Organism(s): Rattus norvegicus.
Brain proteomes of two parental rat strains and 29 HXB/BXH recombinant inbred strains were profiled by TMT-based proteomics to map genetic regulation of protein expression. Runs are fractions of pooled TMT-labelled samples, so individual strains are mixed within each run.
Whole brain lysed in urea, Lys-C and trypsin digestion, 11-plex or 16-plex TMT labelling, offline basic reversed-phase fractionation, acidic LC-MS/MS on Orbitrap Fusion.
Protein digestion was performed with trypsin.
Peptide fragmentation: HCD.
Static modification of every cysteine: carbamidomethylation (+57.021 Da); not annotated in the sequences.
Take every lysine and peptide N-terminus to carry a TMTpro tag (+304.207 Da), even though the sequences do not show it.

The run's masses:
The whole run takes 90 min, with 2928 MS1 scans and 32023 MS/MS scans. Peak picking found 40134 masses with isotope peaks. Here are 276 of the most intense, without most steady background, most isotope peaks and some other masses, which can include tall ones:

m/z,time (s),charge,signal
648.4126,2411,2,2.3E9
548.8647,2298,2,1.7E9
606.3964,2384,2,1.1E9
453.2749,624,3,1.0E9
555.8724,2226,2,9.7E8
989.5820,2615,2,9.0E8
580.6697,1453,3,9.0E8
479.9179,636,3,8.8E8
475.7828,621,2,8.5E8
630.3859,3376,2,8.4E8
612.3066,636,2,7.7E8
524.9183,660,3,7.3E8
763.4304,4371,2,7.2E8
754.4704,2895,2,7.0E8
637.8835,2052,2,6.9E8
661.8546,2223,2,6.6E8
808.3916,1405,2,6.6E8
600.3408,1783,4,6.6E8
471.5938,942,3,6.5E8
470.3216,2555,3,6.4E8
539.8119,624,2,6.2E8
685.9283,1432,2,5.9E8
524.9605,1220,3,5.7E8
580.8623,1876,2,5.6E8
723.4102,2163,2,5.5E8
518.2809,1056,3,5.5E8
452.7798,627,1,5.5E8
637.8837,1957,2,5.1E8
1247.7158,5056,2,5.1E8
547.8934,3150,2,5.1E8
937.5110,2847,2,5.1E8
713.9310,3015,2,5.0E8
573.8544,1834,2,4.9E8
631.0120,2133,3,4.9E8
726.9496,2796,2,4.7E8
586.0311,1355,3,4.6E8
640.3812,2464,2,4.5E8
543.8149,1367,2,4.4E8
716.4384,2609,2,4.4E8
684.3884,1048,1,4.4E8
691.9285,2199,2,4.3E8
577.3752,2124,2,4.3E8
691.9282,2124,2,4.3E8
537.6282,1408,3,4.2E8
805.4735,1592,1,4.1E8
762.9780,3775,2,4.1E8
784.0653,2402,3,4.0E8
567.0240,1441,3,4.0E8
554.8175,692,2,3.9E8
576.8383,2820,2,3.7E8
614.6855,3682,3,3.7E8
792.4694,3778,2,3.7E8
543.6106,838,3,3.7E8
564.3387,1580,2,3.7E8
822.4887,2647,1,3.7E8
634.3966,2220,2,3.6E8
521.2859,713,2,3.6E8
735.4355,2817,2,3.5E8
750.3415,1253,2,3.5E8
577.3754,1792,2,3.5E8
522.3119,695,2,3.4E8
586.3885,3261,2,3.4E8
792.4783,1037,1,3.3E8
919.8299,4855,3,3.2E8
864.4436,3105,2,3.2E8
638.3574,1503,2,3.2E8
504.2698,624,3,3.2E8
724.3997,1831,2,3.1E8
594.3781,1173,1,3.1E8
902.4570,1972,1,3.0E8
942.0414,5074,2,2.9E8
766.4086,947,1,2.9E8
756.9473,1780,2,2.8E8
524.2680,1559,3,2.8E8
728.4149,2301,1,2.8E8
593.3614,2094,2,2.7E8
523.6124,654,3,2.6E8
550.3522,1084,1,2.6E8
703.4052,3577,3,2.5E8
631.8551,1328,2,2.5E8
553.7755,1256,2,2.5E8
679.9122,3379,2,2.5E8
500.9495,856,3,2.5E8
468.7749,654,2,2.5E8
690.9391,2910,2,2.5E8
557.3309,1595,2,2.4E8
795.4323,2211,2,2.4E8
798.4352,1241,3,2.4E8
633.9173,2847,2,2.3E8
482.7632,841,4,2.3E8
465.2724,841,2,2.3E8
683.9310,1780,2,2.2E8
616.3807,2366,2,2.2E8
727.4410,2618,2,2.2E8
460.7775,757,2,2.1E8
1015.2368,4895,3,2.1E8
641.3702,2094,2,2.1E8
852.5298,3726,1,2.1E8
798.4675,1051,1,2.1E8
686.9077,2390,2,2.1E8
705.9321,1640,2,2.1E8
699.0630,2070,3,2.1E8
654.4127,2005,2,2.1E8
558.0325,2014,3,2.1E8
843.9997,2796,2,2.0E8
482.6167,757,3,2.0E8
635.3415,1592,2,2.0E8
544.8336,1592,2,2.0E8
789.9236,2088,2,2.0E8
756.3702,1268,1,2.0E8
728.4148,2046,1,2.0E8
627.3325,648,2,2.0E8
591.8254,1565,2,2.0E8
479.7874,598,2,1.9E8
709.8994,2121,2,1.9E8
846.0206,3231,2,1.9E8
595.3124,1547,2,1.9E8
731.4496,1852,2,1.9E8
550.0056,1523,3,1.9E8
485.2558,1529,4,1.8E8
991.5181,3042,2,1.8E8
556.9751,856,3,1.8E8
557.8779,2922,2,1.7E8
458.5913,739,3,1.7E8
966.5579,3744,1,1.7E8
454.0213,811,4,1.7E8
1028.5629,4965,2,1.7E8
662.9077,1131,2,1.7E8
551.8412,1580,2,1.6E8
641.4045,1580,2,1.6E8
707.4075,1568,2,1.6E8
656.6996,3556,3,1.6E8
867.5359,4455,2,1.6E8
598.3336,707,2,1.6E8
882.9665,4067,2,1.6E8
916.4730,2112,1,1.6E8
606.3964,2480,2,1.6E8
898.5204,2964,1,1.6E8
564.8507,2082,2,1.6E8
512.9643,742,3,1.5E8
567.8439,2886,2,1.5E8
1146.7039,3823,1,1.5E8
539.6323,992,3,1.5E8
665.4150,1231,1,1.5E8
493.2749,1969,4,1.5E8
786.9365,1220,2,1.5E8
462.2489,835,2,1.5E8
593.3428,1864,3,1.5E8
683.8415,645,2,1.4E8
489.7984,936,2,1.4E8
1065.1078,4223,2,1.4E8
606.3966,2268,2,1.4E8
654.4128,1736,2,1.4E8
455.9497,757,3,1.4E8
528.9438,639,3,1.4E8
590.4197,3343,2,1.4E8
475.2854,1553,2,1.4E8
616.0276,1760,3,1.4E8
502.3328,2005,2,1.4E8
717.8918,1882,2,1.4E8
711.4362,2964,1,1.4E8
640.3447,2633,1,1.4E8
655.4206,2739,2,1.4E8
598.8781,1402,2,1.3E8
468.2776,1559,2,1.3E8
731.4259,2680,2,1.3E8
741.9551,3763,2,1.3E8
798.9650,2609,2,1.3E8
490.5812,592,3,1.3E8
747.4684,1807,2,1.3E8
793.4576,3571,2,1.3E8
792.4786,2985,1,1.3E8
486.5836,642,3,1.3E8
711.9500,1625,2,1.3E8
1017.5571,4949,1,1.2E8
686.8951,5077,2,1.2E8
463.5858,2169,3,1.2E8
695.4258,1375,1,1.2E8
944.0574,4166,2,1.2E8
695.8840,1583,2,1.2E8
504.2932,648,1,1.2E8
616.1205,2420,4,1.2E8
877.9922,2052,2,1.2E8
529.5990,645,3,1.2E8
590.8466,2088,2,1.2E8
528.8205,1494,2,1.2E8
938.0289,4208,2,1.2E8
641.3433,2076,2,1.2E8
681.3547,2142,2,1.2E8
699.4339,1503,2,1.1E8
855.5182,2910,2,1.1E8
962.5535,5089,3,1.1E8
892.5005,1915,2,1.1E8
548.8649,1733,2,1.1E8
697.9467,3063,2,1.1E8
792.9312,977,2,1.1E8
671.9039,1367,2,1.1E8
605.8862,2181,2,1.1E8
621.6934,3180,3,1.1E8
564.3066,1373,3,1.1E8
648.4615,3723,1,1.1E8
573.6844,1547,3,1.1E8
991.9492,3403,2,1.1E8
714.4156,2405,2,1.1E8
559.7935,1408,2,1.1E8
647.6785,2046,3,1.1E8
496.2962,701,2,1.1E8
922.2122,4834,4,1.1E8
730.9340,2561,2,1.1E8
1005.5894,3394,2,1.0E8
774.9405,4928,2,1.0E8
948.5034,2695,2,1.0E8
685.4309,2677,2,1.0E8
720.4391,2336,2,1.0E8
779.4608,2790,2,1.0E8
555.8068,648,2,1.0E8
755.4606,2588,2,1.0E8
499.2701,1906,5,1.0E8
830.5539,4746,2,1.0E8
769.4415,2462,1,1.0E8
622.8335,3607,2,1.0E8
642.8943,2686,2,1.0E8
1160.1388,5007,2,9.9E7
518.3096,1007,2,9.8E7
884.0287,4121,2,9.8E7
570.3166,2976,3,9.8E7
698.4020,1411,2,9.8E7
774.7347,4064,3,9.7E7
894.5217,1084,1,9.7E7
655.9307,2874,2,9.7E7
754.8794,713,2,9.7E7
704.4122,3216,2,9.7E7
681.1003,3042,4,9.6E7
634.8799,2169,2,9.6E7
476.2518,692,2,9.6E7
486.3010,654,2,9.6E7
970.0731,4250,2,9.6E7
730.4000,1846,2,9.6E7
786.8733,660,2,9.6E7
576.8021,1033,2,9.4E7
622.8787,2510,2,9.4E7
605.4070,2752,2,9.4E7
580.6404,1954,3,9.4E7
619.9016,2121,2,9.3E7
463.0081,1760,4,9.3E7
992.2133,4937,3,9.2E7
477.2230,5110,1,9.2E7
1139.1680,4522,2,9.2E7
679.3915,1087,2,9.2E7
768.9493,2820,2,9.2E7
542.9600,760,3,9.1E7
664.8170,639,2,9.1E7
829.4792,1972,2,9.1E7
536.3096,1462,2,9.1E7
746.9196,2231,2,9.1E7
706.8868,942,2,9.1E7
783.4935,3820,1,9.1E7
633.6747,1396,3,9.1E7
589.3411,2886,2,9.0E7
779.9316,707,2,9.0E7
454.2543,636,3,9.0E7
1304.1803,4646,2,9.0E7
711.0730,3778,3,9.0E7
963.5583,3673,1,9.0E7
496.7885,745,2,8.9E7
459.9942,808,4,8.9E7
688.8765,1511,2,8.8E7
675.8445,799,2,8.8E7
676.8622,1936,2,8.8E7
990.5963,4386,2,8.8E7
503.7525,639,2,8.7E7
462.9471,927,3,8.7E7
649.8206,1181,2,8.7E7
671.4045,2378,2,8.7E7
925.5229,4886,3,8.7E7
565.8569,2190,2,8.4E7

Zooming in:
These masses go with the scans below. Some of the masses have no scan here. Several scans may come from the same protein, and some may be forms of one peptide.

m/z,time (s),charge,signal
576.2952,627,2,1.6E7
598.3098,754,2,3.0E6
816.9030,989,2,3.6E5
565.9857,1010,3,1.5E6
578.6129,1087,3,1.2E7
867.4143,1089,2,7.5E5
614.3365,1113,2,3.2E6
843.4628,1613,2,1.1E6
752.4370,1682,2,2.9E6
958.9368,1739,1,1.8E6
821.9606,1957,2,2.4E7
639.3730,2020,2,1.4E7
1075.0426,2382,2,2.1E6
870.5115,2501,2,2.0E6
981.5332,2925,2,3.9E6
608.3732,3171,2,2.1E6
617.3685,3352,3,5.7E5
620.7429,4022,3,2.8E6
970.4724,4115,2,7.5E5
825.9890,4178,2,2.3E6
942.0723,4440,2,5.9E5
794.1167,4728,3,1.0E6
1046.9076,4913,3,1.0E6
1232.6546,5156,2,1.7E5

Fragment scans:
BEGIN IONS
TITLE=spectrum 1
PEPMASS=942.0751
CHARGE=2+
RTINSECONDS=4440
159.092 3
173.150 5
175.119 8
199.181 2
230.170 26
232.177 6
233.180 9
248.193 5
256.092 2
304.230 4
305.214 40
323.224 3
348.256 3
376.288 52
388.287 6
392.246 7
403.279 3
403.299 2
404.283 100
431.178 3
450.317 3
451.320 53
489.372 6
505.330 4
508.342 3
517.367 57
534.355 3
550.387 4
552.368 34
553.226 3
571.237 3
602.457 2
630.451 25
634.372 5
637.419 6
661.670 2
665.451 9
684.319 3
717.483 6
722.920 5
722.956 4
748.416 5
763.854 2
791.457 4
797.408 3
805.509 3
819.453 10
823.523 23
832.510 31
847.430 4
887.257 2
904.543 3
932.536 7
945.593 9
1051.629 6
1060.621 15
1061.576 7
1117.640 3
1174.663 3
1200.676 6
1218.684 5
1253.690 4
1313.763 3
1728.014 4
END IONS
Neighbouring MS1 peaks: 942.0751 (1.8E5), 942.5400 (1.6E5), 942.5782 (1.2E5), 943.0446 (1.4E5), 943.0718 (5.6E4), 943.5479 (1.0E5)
Peak annotations: 451.320 -> y1; 552.368 -> y2; 665.451 -> y3; 823.523 -> y5; 1051.629 -> y7; 1253.690 -> y9; 404.283 -> b1; 517.367 -> b2; 630.451 -> b3; 717.483 -> b4; 832.510 -> b5; 945.593 -> b6; 1060.621 -> b7; 1117.640 -> b8; 1218.684 -> b9; 534.355 -> y2-H2O; 805.509 -> y5-H2O; 1200.676 -> b9-H2O; 1313.763 -> b10-H2O; 376.288 -> a1; 489.372 -> a2; 602.457 -> a3; 431.178 -> int(SDID); 305.214 -> intact tag
Possible identities:
1. VIISDIDGTITK 99%
Source protein: phosphatidate phosphatase (Lpin2, A0A0G2JY62)
Another precursor seems to contribute: SLENAIEWSVK (2+, m/z 942.54): 505.330 -> b2; 550.387 -> y2; 634.372 -> b3; 637.419 -> y3; 748.416 -> b4; 819.453 -> b5; 932.536 -> b6; 1061.576 -> b7

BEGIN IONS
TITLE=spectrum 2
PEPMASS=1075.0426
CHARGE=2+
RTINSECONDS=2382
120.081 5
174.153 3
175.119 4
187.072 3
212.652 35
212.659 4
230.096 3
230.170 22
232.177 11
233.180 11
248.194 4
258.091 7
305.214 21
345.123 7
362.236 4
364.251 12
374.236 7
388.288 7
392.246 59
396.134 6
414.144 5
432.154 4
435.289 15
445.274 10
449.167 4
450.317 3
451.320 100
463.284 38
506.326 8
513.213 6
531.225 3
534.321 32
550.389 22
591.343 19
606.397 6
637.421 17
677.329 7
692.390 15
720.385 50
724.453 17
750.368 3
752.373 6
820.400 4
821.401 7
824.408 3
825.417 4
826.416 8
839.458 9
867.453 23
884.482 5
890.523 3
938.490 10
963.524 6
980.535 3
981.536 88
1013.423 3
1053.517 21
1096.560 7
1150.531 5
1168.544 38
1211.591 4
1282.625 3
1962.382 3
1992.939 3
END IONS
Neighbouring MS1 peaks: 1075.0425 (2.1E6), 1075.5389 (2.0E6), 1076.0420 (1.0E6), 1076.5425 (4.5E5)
Peak annotations: 451.320 -> y1; 550.389 -> y2; 637.421 -> y3; 724.453 -> y4; 884.482 -> y5; 981.536 -> y6; 1096.560 -> y7; 1211.591 -> y8; 1282.625 -> y9; 392.246 -> b1; 463.284 -> b2; 534.321 -> b3; 591.343 -> b4; 720.385 -> b5; 867.453 -> b6; 938.490 -> b7; 1053.517 -> b8; 1168.544 -> b9; 963.524 -> y6-H2O; 445.274 -> b2-H2O; 1150.531 -> b9-H2O; 364.251 -> a1; 435.289 -> a2; 506.326 -> a3; 692.390 -> a5; 839.458 -> a6; 187.072 -> int(GE); 230.096 -> int(PC-CO); 258.091 -> int(PC); 345.123 -> int(PCS); 432.154 -> int(PCSS); 449.167 -> int(FADD); 531.225 -> int(PCSSV); 120.081 -> imm(F); 305.214 -> intact tag
Possible identities:
1. SAAGEFADDPCSSVK 99%
Source protein: Catenin alpha-1 (Ctnna1, Q5U302)

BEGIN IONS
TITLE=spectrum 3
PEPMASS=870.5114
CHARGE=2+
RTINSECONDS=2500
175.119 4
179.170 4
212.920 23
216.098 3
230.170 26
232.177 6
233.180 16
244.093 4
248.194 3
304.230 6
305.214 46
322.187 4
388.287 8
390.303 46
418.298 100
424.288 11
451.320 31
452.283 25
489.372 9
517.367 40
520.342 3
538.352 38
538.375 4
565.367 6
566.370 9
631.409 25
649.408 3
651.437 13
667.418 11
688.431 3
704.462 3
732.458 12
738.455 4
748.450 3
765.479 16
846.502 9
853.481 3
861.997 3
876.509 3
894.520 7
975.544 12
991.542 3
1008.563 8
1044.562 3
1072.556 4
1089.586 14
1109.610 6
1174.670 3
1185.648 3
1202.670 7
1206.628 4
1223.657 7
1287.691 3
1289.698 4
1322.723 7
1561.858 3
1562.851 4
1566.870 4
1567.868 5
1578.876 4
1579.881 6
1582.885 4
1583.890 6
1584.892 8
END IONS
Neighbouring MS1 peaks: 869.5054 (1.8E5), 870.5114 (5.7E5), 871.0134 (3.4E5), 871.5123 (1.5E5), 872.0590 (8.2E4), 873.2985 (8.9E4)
Peak annotations: 451.320 -> y1; 538.352 -> y2; 651.437 -> y3; 765.479 -> y4; 894.520 -> y5; 1008.563 -> y6; 1109.610 -> y7; 1223.657 -> y8; 1322.723 -> y9; 418.298 -> b1; 517.367 -> b2; 631.409 -> b3; 732.458 -> b4; 846.502 -> b5; 975.544 -> b6; 1089.586 -> b7; 1202.670 -> b8; 1289.698 -> b9; 520.342 -> y2-H2O; 748.450 -> y4-NH3; 876.509 -> y5-H2O; 991.542 -> y6-NH3; 1206.628 -> y8-NH3; 1072.556 -> b7-NH3; 1185.648 -> b8-NH3; 390.303 -> a1; 489.372 -> a2; 704.462 -> a4; 1174.670 -> a8; 861.997 -> p-NH3++; 216.098 -> int(NT); 244.093 -> int(NE); 305.214 -> intact tag
Possible identities:
1. LVNTNENLSK 99%
Source protein: Vesicle transport through interaction with t-SNAREs homolog 1B (Vti1b, P58200)

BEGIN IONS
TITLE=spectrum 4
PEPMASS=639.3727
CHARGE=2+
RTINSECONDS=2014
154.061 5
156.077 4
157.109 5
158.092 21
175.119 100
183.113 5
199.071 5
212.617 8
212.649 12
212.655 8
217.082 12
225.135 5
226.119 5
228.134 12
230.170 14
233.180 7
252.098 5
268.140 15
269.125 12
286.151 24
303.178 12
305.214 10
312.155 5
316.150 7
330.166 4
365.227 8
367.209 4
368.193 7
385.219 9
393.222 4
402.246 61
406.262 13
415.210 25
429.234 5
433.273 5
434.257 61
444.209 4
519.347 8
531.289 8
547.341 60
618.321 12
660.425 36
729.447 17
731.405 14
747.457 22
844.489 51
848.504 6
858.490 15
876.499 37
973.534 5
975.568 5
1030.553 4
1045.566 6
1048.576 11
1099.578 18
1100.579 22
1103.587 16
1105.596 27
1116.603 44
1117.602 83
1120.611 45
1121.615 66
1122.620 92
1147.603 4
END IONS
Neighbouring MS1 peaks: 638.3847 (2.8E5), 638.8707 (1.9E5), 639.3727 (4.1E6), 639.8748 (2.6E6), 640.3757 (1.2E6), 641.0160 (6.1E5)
Peak annotations: 175.119 -> y1; 303.178 -> y2; 402.246 -> y3; 531.289 -> y4; 618.321 -> y5; 731.405 -> y6; 844.489 -> y7; 434.257 -> b1; 547.341 -> b2; 660.425 -> b3; 747.457 -> b4; 876.499 -> b5; 975.568 -> b6; 157.109 -> y1-H2O; 158.092 -> y1-NH3; 286.151 -> y2-NH3; 385.219 -> y3-NH3; 729.447 -> b4-H2O; 858.490 -> b5-H2O; 406.262 -> a1; 519.347 -> a2; 848.504 -> a5; 199.071 -> int(SE-H2O); 217.082 -> int(SE); 228.134 -> int(VQ); 312.155 -> int(ISE-H2O); 316.150 -> int(SEV); 330.166 -> int(ISE); 429.234 -> int(ISEV); 444.209 -> int(SEVQ); 305.214 -> intact tag
Possible identities:
1. EIISEVQR 99%
Source protein: ArfGAP with SH3 domain, ankyrin repeat and PH domain 2 (Asap2, A0A8I6GLF1)

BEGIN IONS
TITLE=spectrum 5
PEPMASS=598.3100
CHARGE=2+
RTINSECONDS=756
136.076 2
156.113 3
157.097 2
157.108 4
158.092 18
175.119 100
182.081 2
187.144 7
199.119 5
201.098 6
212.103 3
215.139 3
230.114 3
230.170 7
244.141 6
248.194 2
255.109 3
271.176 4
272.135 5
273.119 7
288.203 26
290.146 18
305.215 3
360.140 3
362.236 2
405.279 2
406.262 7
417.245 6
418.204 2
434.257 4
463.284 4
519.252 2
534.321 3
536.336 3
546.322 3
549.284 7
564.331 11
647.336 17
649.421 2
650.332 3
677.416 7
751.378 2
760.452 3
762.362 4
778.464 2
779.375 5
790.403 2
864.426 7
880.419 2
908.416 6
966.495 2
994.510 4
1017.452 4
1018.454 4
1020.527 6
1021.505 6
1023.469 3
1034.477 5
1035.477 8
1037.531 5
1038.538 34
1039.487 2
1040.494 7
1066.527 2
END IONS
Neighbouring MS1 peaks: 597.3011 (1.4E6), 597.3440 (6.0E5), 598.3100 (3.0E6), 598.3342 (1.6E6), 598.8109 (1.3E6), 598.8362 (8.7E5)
Peak annotations: 175.119 -> y1; 288.203 -> y2; 417.245 -> y3; 647.336 -> y5; 762.362 -> y6; 434.257 -> b1; 549.284 -> b2; 650.332 -> b3; 779.375 -> b4; 908.416 -> b5; 1021.505 -> b6; 157.108 -> y1-H2O; 158.092 -> y1-NH3; 271.176 -> y2-NH3; 406.262 -> a1; 751.378 -> a4; 880.419 -> a5; 360.140 -> int(TEE); 305.215 -> intact tag
Possible identities:
1. EDTEELR 98%
Source protein: G patch domain containing 8 (Gpatch8, A0A8I6G8E6)

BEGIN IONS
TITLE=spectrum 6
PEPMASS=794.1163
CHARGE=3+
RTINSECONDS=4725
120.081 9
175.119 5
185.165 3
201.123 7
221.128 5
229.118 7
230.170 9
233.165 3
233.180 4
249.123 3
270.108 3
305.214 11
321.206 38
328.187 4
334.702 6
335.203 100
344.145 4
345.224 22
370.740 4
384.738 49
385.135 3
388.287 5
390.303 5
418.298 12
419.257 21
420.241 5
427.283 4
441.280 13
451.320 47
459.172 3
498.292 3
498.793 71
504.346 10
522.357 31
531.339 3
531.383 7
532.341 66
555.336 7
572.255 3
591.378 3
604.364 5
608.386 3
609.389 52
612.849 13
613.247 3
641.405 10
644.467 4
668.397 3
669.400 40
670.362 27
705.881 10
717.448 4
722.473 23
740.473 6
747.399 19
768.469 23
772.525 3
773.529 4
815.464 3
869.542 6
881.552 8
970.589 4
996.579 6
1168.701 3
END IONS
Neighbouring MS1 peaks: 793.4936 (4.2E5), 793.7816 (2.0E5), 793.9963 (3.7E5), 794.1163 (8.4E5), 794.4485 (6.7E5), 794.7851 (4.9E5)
Peak annotations: 451.320 -> y1; 522.357 -> y2; 609.389 -> y3; 722.473 -> y4; 869.542 -> y5; 970.589 -> y6; 419.257 -> b1; 532.341 -> b2; 669.400 -> b3; 335.203 -> b3++; 768.469 -> b4; 384.738 -> b4++; 881.552 -> b5; 441.280 -> b5++; 996.579 -> b6; 498.793 -> b6++; 555.336 -> b7++; 612.849 -> b8++; 670.362 -> b9++; 705.881 -> b10++; 591.378 -> y3-H2O; 747.399 -> b11-H2O++; 504.346 -> a2; 641.405 -> a3; 740.473 -> a4; 201.123 -> int(LS); 221.128 -> int(TF-CO); 229.118 -> int(ID); 249.123 -> int(TF); 328.187 -> int(VID); 344.145 -> int(DLD); 459.172 -> int(DLDD); 120.081 -> imm(F); 305.214 -> intact tag
Possible identities:
1. NLHVIDLDDATFLSAK 99%
Source protein: ARL14 effector protein (Arl14ep, Q5FVK8)

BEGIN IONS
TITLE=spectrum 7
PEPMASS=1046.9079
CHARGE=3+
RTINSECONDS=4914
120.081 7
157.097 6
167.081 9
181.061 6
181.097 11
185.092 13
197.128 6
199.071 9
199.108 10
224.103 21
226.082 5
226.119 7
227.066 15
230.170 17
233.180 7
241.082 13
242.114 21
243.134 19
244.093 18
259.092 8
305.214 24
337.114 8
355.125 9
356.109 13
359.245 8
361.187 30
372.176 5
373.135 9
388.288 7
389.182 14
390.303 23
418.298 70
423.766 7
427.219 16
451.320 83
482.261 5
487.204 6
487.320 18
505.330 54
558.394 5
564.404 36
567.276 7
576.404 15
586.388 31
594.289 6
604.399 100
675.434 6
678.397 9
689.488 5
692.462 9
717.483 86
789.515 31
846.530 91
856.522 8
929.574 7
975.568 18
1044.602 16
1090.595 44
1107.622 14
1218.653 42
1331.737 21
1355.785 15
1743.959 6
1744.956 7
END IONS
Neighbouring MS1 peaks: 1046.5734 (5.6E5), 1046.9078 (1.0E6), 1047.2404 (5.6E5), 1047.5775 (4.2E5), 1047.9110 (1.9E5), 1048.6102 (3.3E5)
Peak annotations: 451.320 -> y1; 564.404 -> y2; 692.462 -> y3; 789.515 -> y4; 418.298 -> b1; 505.330 -> b2; 604.399 -> b3; 717.483 -> b4; 846.530 -> b5; 975.568 -> b6; 1090.595 -> b7; 1218.653 -> b8; 1331.737 -> b9; 675.434 -> y3-NH3; 929.574 -> y6-CH4SO; 1044.602 -> y7-CH4SO; 1355.785 -> y10-CH4SO; 1743.959 -> y14-CH4SO; 487.320 -> b2-H2O; 586.388 -> b3-H2O; 390.303 -> a1; 576.404 -> a3; 689.488 -> a4; 157.097 -> int(PS-CO); 167.081 -> int(PS-H2O); 181.097 -> int(PT-H2O); 185.092 -> int(PS); 199.108 -> int(PT); 224.103 -> int(PSG-H2O); 226.119 -> int(PQ); 241.082 -> int(EE-H2O); 242.114 -> int(PSG); 243.134 -> int(LE); 244.093 -> int(DQ); 259.092 -> int(EE); 355.125 -> int(EDQ-H2O); 372.176 -> int(LEE); 373.135 -> int(EDQ); 389.182 -> int(PSGF); 427.219 -> int(PTID); 487.204 -> int(LEED); 120.081 -> imm(F); 305.214 -> intact tag; 1744.956 -> y14-CH4SO M+1
Possible identities:
1. LSVLEEDQLPSGFPTIDM[+15.9949]GPQLK 90%
Source protein: Receptor-type tyrosine-protein phosphatase F (Ptprf, Q64604)

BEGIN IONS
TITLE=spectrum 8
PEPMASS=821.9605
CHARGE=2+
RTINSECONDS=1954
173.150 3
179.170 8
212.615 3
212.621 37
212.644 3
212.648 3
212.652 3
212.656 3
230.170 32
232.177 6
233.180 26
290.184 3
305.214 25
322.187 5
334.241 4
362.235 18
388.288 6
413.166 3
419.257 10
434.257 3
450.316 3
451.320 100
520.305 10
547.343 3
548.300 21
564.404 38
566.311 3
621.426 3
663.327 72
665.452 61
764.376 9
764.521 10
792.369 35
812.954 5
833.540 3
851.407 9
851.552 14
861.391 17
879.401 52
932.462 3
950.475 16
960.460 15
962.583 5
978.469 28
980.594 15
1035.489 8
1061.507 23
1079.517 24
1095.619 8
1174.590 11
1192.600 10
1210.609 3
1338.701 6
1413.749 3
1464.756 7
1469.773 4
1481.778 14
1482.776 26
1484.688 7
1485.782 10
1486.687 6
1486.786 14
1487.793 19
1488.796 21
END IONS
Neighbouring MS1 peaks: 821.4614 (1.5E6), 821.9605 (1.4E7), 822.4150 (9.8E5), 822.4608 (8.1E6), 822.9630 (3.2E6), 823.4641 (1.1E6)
Peak annotations: 451.320 -> y1; 564.404 -> y2; 665.452 -> y3; 764.521 -> y4; 851.552 -> y5; 980.594 -> y6; 1095.619 -> y7; 362.235 -> b1; 419.257 -> b2; 548.300 -> b3; 663.327 -> b4; 792.369 -> b5; 879.401 -> b6; 978.469 -> b7; 1079.517 -> b8; 1192.600 -> b9; 833.540 -> y5-H2O; 962.583 -> y6-H2O; 861.391 -> b6-H2O; 960.460 -> b7-H2O; 1061.507 -> b8-H2O; 1174.590 -> b9-H2O; 334.241 -> a1; 520.305 -> a3; 764.376 -> a5; 851.407 -> a6; 950.475 -> a7; 812.954 -> p-H2O++; 305.214 -> intact tag
Possible identities:
1. GGEDESVTLK 99%
Source protein: Rho GTPase-activating protein 26 (Arhgap26, A0A8I6APL5)

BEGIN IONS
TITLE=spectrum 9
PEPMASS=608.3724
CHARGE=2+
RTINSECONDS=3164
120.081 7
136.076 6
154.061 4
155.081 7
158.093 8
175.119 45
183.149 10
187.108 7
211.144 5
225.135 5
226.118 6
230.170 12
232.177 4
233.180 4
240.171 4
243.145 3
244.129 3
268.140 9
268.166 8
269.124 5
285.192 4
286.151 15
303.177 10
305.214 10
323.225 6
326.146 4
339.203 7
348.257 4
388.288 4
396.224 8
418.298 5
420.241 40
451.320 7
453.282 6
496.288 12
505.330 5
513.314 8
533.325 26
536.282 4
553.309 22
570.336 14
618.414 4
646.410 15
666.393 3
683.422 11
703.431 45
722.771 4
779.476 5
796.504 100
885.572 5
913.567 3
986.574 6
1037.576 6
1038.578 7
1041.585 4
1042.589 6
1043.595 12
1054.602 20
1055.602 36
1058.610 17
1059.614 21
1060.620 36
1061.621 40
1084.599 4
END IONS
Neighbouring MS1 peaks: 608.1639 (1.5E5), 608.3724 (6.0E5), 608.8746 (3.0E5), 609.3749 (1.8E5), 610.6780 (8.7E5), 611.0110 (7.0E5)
Peak annotations: 175.119 -> y1; 303.177 -> y2; 513.314 -> y4; 570.336 -> y5; 683.422 -> y6; 796.504 -> y7; 420.241 -> b1; 533.325 -> b2; 646.410 -> b3; 703.431 -> b4; 913.567 -> b6; 158.093 -> y1-NH3; 286.151 -> y2-NH3; 496.288 -> y4-NH3; 553.309 -> y5-NH3; 666.393 -> y6-NH3; 779.476 -> y7-NH3; 505.330 -> a2; 618.414 -> a3; 885.572 -> a6; 155.081 -> int(GP); 183.149 -> int(PL-CO); 211.144 -> int(PL); 268.166 -> int(LGP); 339.203 -> int(PLQ); 396.224 -> int(GPLQ); 305.214 -> intact tag
Possible identities:
1. DLLGPLQR 90%
Source protein: ATP-binding cassette sub-family C member 8 (Abcc8, Q09429)

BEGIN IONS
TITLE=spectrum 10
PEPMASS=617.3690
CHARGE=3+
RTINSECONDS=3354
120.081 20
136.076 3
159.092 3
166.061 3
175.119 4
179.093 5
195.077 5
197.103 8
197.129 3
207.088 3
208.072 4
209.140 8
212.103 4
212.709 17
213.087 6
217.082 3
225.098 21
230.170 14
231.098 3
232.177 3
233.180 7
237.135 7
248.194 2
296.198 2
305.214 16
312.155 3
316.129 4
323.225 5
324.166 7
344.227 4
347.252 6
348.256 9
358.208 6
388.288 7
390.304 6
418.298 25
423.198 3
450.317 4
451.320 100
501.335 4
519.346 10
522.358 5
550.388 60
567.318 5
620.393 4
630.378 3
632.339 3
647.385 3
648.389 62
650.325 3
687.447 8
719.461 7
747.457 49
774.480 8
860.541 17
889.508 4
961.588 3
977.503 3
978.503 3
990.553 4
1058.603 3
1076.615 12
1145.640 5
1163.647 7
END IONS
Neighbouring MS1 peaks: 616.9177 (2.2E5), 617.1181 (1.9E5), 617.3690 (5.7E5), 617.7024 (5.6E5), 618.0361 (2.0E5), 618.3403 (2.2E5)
Peak annotations: 451.320 -> y1; 550.388 -> y2; 687.447 -> y3; 344.227 -> y3++; 774.480 -> y4; 889.508 -> y5; 990.553 -> y6; 418.298 -> b1; 519.346 -> b2; 648.389 -> b3; 747.457 -> b4; 860.541 -> b5; 961.588 -> b6; 1076.615 -> b7; 1163.647 -> b8; 501.335 -> b2-H2O; 630.378 -> b3-H2O; 1058.603 -> b7-H2O; 1145.640 -> b8-H2O; 390.304 -> a1; 620.393 -> a3; 719.461 -> a4; 197.103 -> int(SH-CO); 207.088 -> int(SH-H2O); 209.140 -> int(HV-CO); 213.087 -> int(TE-H2O); 217.082 -> int(TD); 225.098 -> int(SH); 231.098 -> int(TE); 237.135 -> int(HV); 324.166 -> int(SHV); 305.214 -> intact tag
Possible identities:
1. LTEVLTDSHVK 99%
Source protein: Stalled ribosome sensor GCN1 (Gcn1, F1LRI5)

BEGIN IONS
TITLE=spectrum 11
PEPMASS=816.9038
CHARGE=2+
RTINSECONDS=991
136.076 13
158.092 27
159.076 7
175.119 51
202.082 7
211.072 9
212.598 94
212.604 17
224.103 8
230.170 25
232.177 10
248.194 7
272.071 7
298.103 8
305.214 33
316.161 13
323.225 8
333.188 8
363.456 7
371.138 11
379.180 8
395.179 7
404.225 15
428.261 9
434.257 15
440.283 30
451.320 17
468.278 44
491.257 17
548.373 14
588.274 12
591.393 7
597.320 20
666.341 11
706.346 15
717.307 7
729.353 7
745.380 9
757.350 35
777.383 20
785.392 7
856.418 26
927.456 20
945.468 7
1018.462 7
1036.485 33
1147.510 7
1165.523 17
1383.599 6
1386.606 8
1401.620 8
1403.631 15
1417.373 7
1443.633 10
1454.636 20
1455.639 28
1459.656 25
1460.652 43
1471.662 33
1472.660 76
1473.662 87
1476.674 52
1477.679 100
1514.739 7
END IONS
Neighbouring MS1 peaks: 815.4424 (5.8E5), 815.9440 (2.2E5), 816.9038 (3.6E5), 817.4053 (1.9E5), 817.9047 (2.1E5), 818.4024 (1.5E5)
Peak annotations: 175.119 -> y1; 333.188 -> y3; 404.225 -> y4; 491.257 -> y5; 706.346 -> y7; 777.383 -> y8; 1036.485 -> y10; 1165.523 -> y11; 468.278 -> b1; 597.320 -> b2; 757.350 -> b3; 856.418 -> b4; 927.456 -> b5; 158.092 -> y1-NH3; 316.161 -> y3-NH3; 588.274 -> y6-NH3; 1147.510 -> y11-H2O; 440.283 -> a1; 729.353 -> a3; 136.076 -> imm(Y); 305.214 -> intact tag
Possible identities:
1. YECVATNSAGTR 99%
Source protein: Receptor-type tyrosine-protein phosphatase F (Ptprf, Q64604)

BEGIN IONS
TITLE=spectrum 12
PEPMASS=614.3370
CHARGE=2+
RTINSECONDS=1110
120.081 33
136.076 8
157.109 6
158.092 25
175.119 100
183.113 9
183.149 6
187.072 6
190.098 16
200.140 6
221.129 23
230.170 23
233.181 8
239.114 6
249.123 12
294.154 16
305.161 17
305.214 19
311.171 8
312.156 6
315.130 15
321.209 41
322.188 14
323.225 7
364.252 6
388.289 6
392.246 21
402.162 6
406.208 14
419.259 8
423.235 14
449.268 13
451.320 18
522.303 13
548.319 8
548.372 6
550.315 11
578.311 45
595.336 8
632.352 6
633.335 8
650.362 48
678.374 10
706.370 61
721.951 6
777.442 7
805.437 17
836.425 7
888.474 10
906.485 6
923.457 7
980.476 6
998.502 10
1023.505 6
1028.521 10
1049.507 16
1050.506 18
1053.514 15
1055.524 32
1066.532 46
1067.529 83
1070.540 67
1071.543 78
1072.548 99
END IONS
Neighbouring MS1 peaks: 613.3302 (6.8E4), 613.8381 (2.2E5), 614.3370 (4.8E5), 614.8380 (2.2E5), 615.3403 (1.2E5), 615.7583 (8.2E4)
Peak annotations: 175.119 -> y1; 322.188 -> y2; 423.235 -> y3; 522.303 -> y4; 650.362 -> y5; 836.425 -> y7; 392.246 -> b1; 449.268 -> b2; 578.311 -> b3; 706.370 -> b4; 805.437 -> b5; 906.485 -> b6; 157.109 -> y1-H2O; 158.092 -> y1-NH3; 305.161 -> y2-NH3; 406.208 -> y3-NH3; 632.352 -> y5-H2O; 633.335 -> y5-NH3; 888.474 -> b6-H2O; 364.252 -> a1; 550.315 -> a3; 678.374 -> a4; 777.442 -> a5; 315.130 -> int(GEQ); 120.081 -> imm(F); 305.214 -> intact tag
Possible identities:
1. SGEQVTFR 99%
Source protein: Complement factor H (Cfh, Q91YB6)

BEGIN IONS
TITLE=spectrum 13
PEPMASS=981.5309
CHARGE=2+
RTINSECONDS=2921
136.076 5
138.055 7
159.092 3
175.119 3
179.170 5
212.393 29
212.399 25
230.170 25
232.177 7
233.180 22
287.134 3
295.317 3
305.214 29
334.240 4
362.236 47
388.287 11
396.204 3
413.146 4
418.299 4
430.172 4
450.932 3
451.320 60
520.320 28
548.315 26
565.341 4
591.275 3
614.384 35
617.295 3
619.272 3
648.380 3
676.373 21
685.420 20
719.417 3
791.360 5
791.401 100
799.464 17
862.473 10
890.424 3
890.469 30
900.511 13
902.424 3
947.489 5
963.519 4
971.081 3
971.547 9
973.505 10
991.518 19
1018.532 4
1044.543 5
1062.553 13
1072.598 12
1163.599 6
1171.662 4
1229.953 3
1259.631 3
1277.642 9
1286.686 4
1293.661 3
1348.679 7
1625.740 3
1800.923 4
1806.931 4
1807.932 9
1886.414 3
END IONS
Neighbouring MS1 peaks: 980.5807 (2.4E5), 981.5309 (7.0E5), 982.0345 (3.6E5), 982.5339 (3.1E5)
Peak annotations: 451.320 -> y1; 614.384 -> y2; 685.420 -> y3; 799.464 -> y4; 900.511 -> y5; 971.547 -> y6; 1072.598 -> y7; 1171.662 -> y8; 1286.686 -> y9; 362.236 -> b1; 548.315 -> b2; 676.373 -> b3; 791.401 -> b4; 890.469 -> b5; 991.518 -> b6; 1062.553 -> b7; 1163.599 -> b8; 1277.642 -> b9; 1348.679 -> b10; 973.505 -> b6-H2O; 1044.543 -> b7-H2O; 1259.631 -> b9-H2O; 334.240 -> a1; 520.320 -> a2; 648.380 -> a3; 862.473 -> a5; 963.519 -> a6; 287.134 -> int(ATN); 430.172 -> int(WQD); 136.076 -> imm(Y); 159.092 -> imm(W); 305.214 -> intact tag
Possible identities:
1. GWQDVTATNAYK 99%
Source protein: Tumor protein D52 (Tpd52, A0A8I6A6K8)

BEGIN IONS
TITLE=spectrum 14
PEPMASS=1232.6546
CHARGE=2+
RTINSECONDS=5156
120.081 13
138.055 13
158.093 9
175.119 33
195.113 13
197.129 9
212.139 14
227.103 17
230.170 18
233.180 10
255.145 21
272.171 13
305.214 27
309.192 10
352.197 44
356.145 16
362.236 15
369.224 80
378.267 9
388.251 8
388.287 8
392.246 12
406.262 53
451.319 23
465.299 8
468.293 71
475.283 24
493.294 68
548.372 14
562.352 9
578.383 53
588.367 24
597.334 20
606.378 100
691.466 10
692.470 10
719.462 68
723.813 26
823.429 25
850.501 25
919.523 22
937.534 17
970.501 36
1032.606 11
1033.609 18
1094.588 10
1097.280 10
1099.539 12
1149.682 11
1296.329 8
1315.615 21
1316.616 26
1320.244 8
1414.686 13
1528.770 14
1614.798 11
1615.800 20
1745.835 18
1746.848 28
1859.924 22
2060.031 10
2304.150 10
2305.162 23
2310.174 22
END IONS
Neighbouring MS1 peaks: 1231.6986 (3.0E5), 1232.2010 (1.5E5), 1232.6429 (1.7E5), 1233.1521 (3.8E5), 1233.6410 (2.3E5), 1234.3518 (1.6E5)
Peak annotations: 175.119 -> y1; 272.171 -> y2; 369.224 -> y3; 468.293 -> y4; 597.334 -> y5; 823.429 -> y7; 970.501 -> y8; 1099.539 -> y9; 1315.615 -> y11; 1414.686 -> y12; 1614.798 -> y14; 1745.835 -> y15; 406.262 -> b1; 493.294 -> b2; 606.378 -> b3; 719.462 -> b4; 850.501 -> b5; 937.534 -> b6; 1149.682 -> b8; 158.093 -> y1-NH3; 255.145 -> y2-NH3; 352.197 -> y3-NH3; 475.283 -> b2-H2O; 588.367 -> b3-H2O; 919.523 -> b6-H2O; 1032.606 -> b7-H2O; 378.267 -> a1; 465.299 -> a2; 578.383 -> a3; 691.466 -> a4; 195.113 -> int(PP); 197.129 -> int(VP); 227.103 -> int(PE); 356.145 -> int(PEE); 120.081 -> imm(F); 305.214 -> intact tag; 1316.616 -> y11 M+1; 1615.800 -> y14 M+1; 1746.848 -> y15 M+1
Possible identities:
1. TSLIMSLVSEEFPEEVPPR 99%
Source protein: Mitochondrial Rho GTPase (Rhot1, A1L1L6)

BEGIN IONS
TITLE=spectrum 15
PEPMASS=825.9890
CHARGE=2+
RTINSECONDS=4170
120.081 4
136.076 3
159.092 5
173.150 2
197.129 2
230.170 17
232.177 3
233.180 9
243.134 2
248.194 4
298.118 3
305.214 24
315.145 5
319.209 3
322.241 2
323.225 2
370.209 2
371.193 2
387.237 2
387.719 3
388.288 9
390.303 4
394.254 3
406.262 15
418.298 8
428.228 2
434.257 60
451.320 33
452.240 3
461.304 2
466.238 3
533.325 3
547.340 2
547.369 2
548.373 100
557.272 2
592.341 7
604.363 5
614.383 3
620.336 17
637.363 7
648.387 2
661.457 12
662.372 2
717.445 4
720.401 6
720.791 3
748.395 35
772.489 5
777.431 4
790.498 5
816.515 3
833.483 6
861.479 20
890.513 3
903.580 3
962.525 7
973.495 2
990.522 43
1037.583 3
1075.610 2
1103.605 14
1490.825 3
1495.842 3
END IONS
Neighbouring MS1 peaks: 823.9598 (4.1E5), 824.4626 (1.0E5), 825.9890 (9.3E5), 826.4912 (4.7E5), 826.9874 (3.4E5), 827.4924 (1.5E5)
Peak annotations: 451.320 -> y1; 548.373 -> y2; 661.457 -> y3; 790.498 -> y4; 903.580 -> y5; 434.257 -> b1; 620.336 -> b2; 748.395 -> b3; 861.479 -> b4; 990.522 -> b5; 1103.605 -> b6; 772.489 -> y4-H2O; 387.237 -> y4-NH3++; 973.495 -> b5-NH3; 406.262 -> a1; 592.341 -> a2; 720.401 -> a3; 833.483 -> a4; 962.525 -> a5; 1075.610 -> a6; 243.134 -> int(LE); 315.145 -> int(WQ); 371.193 -> int(QLE); 428.228 -> int(WQL); 557.272 -> int(WQLE); 159.092 -> imm(W); 305.214 -> intact tag
Possible identities:
1. EWQLELPK 99%
Source protein: Transient receptor potential cation channel subfamily M member 3 (Trpm3, A0A8I6ALW5)

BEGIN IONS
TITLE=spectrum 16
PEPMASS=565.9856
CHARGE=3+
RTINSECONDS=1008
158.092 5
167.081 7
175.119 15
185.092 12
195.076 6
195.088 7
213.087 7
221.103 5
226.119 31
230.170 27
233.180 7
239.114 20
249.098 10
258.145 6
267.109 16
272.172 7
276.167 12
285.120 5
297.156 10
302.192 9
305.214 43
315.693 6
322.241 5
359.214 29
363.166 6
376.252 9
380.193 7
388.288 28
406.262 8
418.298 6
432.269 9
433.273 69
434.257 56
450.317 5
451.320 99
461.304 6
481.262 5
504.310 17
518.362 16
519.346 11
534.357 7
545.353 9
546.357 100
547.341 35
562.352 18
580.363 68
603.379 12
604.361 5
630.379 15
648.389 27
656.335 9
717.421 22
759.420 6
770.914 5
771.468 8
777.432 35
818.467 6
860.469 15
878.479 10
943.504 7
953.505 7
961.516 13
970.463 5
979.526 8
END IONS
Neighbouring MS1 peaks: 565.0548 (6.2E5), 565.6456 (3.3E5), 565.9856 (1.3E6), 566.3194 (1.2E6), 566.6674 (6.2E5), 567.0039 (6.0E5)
Peak annotations: 451.320 -> y1; 580.363 -> y2; 717.421 -> y3; 359.214 -> y3++; 818.467 -> y4; 434.257 -> b1; 547.341 -> b2; 648.389 -> b3; 777.432 -> b4; 878.479 -> b5; 979.526 -> b6; 562.352 -> y2-H2O; 630.379 -> b3-H2O; 759.420 -> b4-H2O; 860.469 -> b5-H2O; 961.516 -> b6-H2O; 406.262 -> a1; 519.346 -> a2; 221.103 -> int(TH-H2O); 239.114 -> int(TH); 249.098 -> int(HE-H2O); 267.109 -> int(HE); 305.214 -> intact tag
Possible identities:
1. ELTETTHEK 99%
Source protein: BICD cargo adaptor 1 (Bicd1, A0A8I5ZKI9)

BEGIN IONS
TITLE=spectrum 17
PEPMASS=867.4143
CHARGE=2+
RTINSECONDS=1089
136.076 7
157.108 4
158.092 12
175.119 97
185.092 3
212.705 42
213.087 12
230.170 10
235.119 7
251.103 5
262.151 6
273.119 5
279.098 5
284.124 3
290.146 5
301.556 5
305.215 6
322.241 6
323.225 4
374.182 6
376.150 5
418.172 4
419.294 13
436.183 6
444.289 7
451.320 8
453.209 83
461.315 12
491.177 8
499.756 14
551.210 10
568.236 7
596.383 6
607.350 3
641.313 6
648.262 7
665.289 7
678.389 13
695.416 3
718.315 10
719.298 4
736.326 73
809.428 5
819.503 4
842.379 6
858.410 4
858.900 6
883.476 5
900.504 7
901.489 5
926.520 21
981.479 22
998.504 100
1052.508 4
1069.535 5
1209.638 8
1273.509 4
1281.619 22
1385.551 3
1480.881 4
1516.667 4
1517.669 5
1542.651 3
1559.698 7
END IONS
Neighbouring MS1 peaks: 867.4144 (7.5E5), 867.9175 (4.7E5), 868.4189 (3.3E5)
Peak annotations: 175.119 -> y1; 290.146 -> y2; 453.209 -> y3; 568.236 -> y4; 665.289 -> y5; 736.326 -> y6; 1273.509 -> y11; 461.315 -> b1; 695.416 -> b3; 883.476 -> b5; 998.504 -> b6; 499.756 -> b6++; 1069.535 -> b7; 1281.619 -> b9; 641.313 -> b9++; 1559.698 -> b11; 157.108 -> y1-H2O; 158.092 -> y1-NH3; 273.119 -> y2-NH3; 436.183 -> y3-NH3; 551.210 -> y4-NH3; 648.262 -> y5-NH3; 718.315 -> y6-H2O; 719.298 -> y6-NH3; 607.350 -> b2-NH3; 678.389 -> b3-NH3; 809.428 -> b4-NH3; 981.479 -> b6-NH3; 1052.508 -> b7-NH3; 596.383 -> a2; 858.410 -> p-H2O++; 858.900 -> p-NH3++; 185.092 -> int(PD-CO); 213.087 -> int(PD); 251.103 -> int(DY-CO); 279.098 -> int(DY); 284.124 -> int(DAP); 376.150 -> int(PDY); 491.177 -> int(PDYD); 136.076 -> imm(Y); 305.215 -> intact tag
Possible identities:
1. RYAMGDAPDYDR 99%
Source protein: Glutathione S-transferase Mu 1 (Gstm1, P04905)

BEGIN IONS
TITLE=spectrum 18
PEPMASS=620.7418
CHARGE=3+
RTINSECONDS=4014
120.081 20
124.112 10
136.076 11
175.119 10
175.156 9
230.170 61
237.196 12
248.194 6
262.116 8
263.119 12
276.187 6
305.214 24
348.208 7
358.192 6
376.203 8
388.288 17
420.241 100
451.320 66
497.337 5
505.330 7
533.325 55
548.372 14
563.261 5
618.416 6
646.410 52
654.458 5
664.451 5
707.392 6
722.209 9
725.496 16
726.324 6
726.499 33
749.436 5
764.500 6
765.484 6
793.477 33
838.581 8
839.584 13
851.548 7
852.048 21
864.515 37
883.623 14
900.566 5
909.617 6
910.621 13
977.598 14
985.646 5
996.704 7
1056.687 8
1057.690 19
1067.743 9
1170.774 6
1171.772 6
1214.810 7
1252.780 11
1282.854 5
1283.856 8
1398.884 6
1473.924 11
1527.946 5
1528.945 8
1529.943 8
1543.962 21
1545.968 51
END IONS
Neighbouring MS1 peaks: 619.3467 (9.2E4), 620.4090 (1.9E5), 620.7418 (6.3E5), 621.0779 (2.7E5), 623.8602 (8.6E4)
Peak annotations: 451.320 -> y1; 883.623 -> y2; 996.704 -> y3; 1067.743 -> y4; 1214.810 -> y5; 664.451 -> y6++; 420.241 -> b1; 533.325 -> b2; 646.410 -> b3; 793.477 -> b4; 864.515 -> b5; 977.598 -> b6; 505.330 -> a2; 618.416 -> a3; 765.484 -> a4; 764.500 -> int(FAIK); 120.081 -> imm(F); 305.214 -> intact tag
Possible identities:
1. DIIFAIKK 99%
Source protein: Pyruvate dehydrogenase E1 component subunit beta, mitochondrial (Pdhb, P49432)

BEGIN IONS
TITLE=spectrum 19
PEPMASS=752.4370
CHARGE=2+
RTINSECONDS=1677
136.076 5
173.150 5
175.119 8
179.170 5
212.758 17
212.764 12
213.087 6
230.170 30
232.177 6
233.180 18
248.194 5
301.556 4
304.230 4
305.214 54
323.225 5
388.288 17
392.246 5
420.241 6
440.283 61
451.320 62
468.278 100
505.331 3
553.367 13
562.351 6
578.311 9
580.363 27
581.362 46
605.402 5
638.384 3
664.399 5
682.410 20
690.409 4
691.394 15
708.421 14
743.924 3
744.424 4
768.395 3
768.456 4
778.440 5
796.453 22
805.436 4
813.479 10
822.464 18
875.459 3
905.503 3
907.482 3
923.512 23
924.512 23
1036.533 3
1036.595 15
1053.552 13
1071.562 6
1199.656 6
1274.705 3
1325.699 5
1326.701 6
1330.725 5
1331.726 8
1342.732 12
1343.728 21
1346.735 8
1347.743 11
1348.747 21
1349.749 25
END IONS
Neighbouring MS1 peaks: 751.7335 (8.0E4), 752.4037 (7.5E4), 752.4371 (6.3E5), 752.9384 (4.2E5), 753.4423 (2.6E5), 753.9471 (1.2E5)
Peak annotations: 451.320 -> y1; 580.363 -> y2; 708.421 -> y3; 822.464 -> y4; 923.512 -> y5; 1036.595 -> y6; 468.278 -> b1; 581.362 -> b2; 682.410 -> b3; 796.453 -> b4; 924.512 -> b5; 1053.552 -> b6; 562.351 -> y2-H2O; 690.409 -> y3-H2O; 691.394 -> y3-NH3; 805.436 -> y4-NH3; 905.503 -> y5-H2O; 664.399 -> b3-H2O; 778.440 -> b4-H2O; 907.482 -> b5-NH3; 1036.533 -> b6-NH3; 440.283 -> a1; 553.367 -> a2; 768.456 -> a4; 743.924 -> p-NH3++; 136.076 -> imm(Y); 305.214 -> intact tag; 744.424 -> p-NH3++ M+1
Possible identities:
1. YITNQEK 60%
2. IYTNQEK 15%

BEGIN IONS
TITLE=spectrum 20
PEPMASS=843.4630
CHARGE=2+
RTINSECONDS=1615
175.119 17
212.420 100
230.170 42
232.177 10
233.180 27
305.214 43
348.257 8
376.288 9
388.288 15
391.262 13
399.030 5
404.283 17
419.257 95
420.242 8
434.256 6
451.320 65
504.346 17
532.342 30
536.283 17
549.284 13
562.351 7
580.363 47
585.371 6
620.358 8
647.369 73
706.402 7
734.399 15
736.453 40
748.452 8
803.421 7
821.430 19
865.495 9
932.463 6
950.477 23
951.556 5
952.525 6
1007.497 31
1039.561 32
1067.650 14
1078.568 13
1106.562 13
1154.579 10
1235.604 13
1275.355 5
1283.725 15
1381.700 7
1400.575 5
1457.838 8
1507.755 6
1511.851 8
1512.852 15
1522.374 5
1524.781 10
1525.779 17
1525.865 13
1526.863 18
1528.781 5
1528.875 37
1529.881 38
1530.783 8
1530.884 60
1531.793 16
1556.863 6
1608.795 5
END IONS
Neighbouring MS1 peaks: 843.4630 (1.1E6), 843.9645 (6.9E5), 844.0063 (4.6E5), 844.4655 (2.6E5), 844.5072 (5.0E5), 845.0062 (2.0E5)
Peak annotations: 451.320 -> y1; 580.363 -> y2; 736.453 -> y4; 865.495 -> y5; 952.525 -> y6; 1039.561 -> y7; 1154.579 -> y8; 419.257 -> b1; 532.342 -> b2; 647.369 -> b3; 734.399 -> b4; 821.430 -> b5; 950.477 -> b6; 1007.497 -> b7; 1106.562 -> b8; 1235.604 -> b9; 562.351 -> y2-H2O; 803.421 -> b5-H2O; 932.463 -> b6-H2O; 391.262 -> a1; 504.346 -> a2; 706.402 -> a4; 1078.568 -> a8; 305.214 -> intact tag
Possible identities:
1. NIDSSEGVEK 99%
Source protein: Zinc finger protein 532 (Zfp532, A0A0G2JZQ5)

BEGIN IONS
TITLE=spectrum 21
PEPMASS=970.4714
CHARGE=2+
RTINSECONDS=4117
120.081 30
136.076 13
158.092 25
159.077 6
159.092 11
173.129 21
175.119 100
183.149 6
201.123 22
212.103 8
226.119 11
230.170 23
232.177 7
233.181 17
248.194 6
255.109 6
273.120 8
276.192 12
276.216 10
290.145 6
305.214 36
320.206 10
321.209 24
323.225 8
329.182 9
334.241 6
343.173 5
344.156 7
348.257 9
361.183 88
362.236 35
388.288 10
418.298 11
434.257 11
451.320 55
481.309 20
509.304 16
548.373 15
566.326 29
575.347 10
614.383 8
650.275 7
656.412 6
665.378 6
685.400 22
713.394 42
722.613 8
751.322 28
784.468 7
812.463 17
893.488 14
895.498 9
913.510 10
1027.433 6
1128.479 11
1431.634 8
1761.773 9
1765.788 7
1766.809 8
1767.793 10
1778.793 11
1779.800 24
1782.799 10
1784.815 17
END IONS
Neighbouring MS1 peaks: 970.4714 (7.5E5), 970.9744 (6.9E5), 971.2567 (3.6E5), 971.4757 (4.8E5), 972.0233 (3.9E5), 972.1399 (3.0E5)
Peak annotations: 175.119 -> y1; 290.145 -> y2; 361.183 -> y3; 650.275 -> y6; 751.322 -> y7; 1027.433 -> y9; 1128.479 -> y10; 1431.634 -> y13; 362.236 -> b1; 509.304 -> b2; 566.326 -> b3; 713.394 -> b4; 812.463 -> b5; 913.510 -> b6; 158.092 -> y1-NH3; 273.120 -> y2-NH3; 343.173 -> y3-H2O; 344.156 -> y3-NH3; 895.498 -> b6-H2O; 334.241 -> a1; 481.309 -> a2; 685.400 -> a4; 784.468 -> a5; 173.129 -> int(VT-CO); 201.123 -> int(VT); 120.081 -> imm(F); 305.214 -> intact tag
Possible identities:
1. GFGFVTFETSSDADR 99%
Source protein: RNA binding protein fox-1 homolog (Rbfox3, A6HL63)

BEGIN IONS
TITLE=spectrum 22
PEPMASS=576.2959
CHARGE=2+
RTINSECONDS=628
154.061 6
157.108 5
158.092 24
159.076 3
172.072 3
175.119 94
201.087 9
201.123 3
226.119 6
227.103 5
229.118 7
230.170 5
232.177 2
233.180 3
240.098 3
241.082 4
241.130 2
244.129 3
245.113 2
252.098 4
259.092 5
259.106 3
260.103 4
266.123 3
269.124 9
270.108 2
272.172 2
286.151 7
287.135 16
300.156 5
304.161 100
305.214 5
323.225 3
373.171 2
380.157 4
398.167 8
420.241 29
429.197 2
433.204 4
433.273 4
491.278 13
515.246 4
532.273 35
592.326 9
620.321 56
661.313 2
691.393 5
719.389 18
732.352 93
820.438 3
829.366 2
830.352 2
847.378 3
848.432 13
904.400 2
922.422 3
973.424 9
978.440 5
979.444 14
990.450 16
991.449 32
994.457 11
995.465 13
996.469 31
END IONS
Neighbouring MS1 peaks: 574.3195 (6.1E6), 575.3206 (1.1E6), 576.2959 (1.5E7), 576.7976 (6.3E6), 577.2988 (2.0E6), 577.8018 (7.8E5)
Peak annotations: 175.119 -> y1; 304.161 -> y2; 433.204 -> y3; 532.273 -> y4; 661.313 -> y5; 732.352 -> y6; 420.241 -> b1; 491.278 -> b2; 620.321 -> b3; 719.389 -> b4; 848.432 -> b5; 157.108 -> y1-H2O; 158.092 -> y1-NH3; 286.151 -> y2-H2O; 287.135 -> y2-NH3; 515.246 -> y4-NH3; 592.326 -> a3; 691.393 -> a4; 820.438 -> a5; 201.087 -> int(AE); 201.123 -> int(EV-CO); 229.118 -> int(EV); 241.082 -> int(EE-H2O); 259.092 -> int(EE); 300.156 -> int(AEV); 429.197 -> int(AEVE); 305.214 -> intact tag
Possible identities:
1. DAEVEER 99%
Source protein: DNA-binding protein SMUBP-2 (Ighmbp2, Q9EQN5)

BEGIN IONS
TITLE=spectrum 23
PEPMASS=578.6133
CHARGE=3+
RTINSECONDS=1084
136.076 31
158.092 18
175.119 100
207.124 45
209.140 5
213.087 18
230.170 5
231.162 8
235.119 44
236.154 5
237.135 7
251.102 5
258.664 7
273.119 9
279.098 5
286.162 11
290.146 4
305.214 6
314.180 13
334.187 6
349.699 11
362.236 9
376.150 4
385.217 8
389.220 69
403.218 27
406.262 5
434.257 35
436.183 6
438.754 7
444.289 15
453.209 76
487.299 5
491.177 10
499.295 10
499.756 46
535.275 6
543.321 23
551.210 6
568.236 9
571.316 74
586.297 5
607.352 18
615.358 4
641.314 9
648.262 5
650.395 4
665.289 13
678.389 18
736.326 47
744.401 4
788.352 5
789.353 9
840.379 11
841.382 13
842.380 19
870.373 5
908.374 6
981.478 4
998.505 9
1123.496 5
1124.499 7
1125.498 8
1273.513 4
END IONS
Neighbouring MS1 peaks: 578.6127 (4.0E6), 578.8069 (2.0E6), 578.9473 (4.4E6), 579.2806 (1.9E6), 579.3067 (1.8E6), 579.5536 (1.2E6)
The same neutral mass as scan 17, in a different charge state and at about the same time. Recurring here: that scan's b9++, y1, y2, y3, y4, y5, y6 and y11.
Peak annotations: 175.119 -> y1; 290.146 -> y2; 453.209 -> y3; 568.236 -> y4; 665.289 -> y5; 736.326 -> y6; 908.374 -> y8; 1273.513 -> y11; 231.162 -> b1++; 998.505 -> b6; 499.756 -> b6++; 535.275 -> b7++; 641.314 -> b9++; 158.092 -> y1-NH3; 273.119 -> y2-NH3; 436.183 -> y3-NH3; 551.210 -> y4-NH3; 648.262 -> y5-NH3; 607.352 -> b2-NH3; 678.389 -> b3-NH3; 981.478 -> b6-NH3; 213.087 -> int(PD); 251.102 -> int(DY-CO); 279.098 -> int(DY); 376.150 -> int(PDY); 491.177 -> int(PDYD); 136.076 -> imm(Y); 305.214 -> intact tag
Possible identities:
1. RYAMGDAPDYDR 99%
Source protein: Glutathione S-transferase Mu 1 (Gstm1, P04905)

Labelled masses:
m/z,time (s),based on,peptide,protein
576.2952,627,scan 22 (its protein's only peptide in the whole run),DAEVEER,Ighmbp2 (rests on one peptide)
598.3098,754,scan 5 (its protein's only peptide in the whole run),EDTEELR,Gpatch8 (rests on one peptide)
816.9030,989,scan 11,YECVATNSAGTR,Ptprf
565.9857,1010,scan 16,ELTETTHEK,Bicd1
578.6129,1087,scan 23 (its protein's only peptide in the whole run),RYAMGDAPDYDR,Gstm1 (rests on one peptide)
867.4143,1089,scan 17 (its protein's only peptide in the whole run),RYAMGDAPDYDR,Gstm1 (rests on one peptide)
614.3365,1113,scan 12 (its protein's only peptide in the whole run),SGEQVTFR,Cfh (rests on one peptide)
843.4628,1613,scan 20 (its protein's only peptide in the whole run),NIDSSEGVEK,Zfp532 (rests on one peptide)
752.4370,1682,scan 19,YITNQEK (uncertain),-
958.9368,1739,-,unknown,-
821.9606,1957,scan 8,GGEDESVTLK,Arhgap26
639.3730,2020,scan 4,EIISEVQR,Asap2
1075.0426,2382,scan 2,SAAGEFADDPCSSVK,Ctnna1
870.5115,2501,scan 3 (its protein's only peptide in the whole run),LVNTNENLSK,Vti1b (rests on one peptide)
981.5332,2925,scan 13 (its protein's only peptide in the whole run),GWQDVTATNAYK,Tpd52 (rests on one peptide)
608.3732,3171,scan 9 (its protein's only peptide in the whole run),DLLGPLQR,Abcc8 (rests on one peptide)
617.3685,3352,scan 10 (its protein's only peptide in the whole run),LTEVLTDSHVK,Gcn1 (rests on one peptide)
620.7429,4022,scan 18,DIIFAIKK,Pdhb
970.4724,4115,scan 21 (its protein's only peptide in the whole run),GFGFVTFETSSDADR,Rbfox3 (rests on one peptide)
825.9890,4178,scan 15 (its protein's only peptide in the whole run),EWQLELPK,Trpm3 (rests on one peptide)
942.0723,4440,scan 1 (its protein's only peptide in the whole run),VIISDIDGTITK,Lpin2 (rests on one peptide)
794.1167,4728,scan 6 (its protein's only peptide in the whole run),NLHVIDLDDATFLSAK,Arl14ep (rests on one peptide)
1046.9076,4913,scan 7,LSVLEEDQLPSGFPTIDM[+15.9949]GPQLK,Ptprf
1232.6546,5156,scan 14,TSLIMSLVSEEFPEEVPPR,Rhot1

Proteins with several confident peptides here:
- Scans 7 and 11: 2 peptides of Receptor-type tyrosine-protein phosphatase F (Ptprf, Q64604). These scans cover residues 122-144 and 205-216 of its 1898 residues.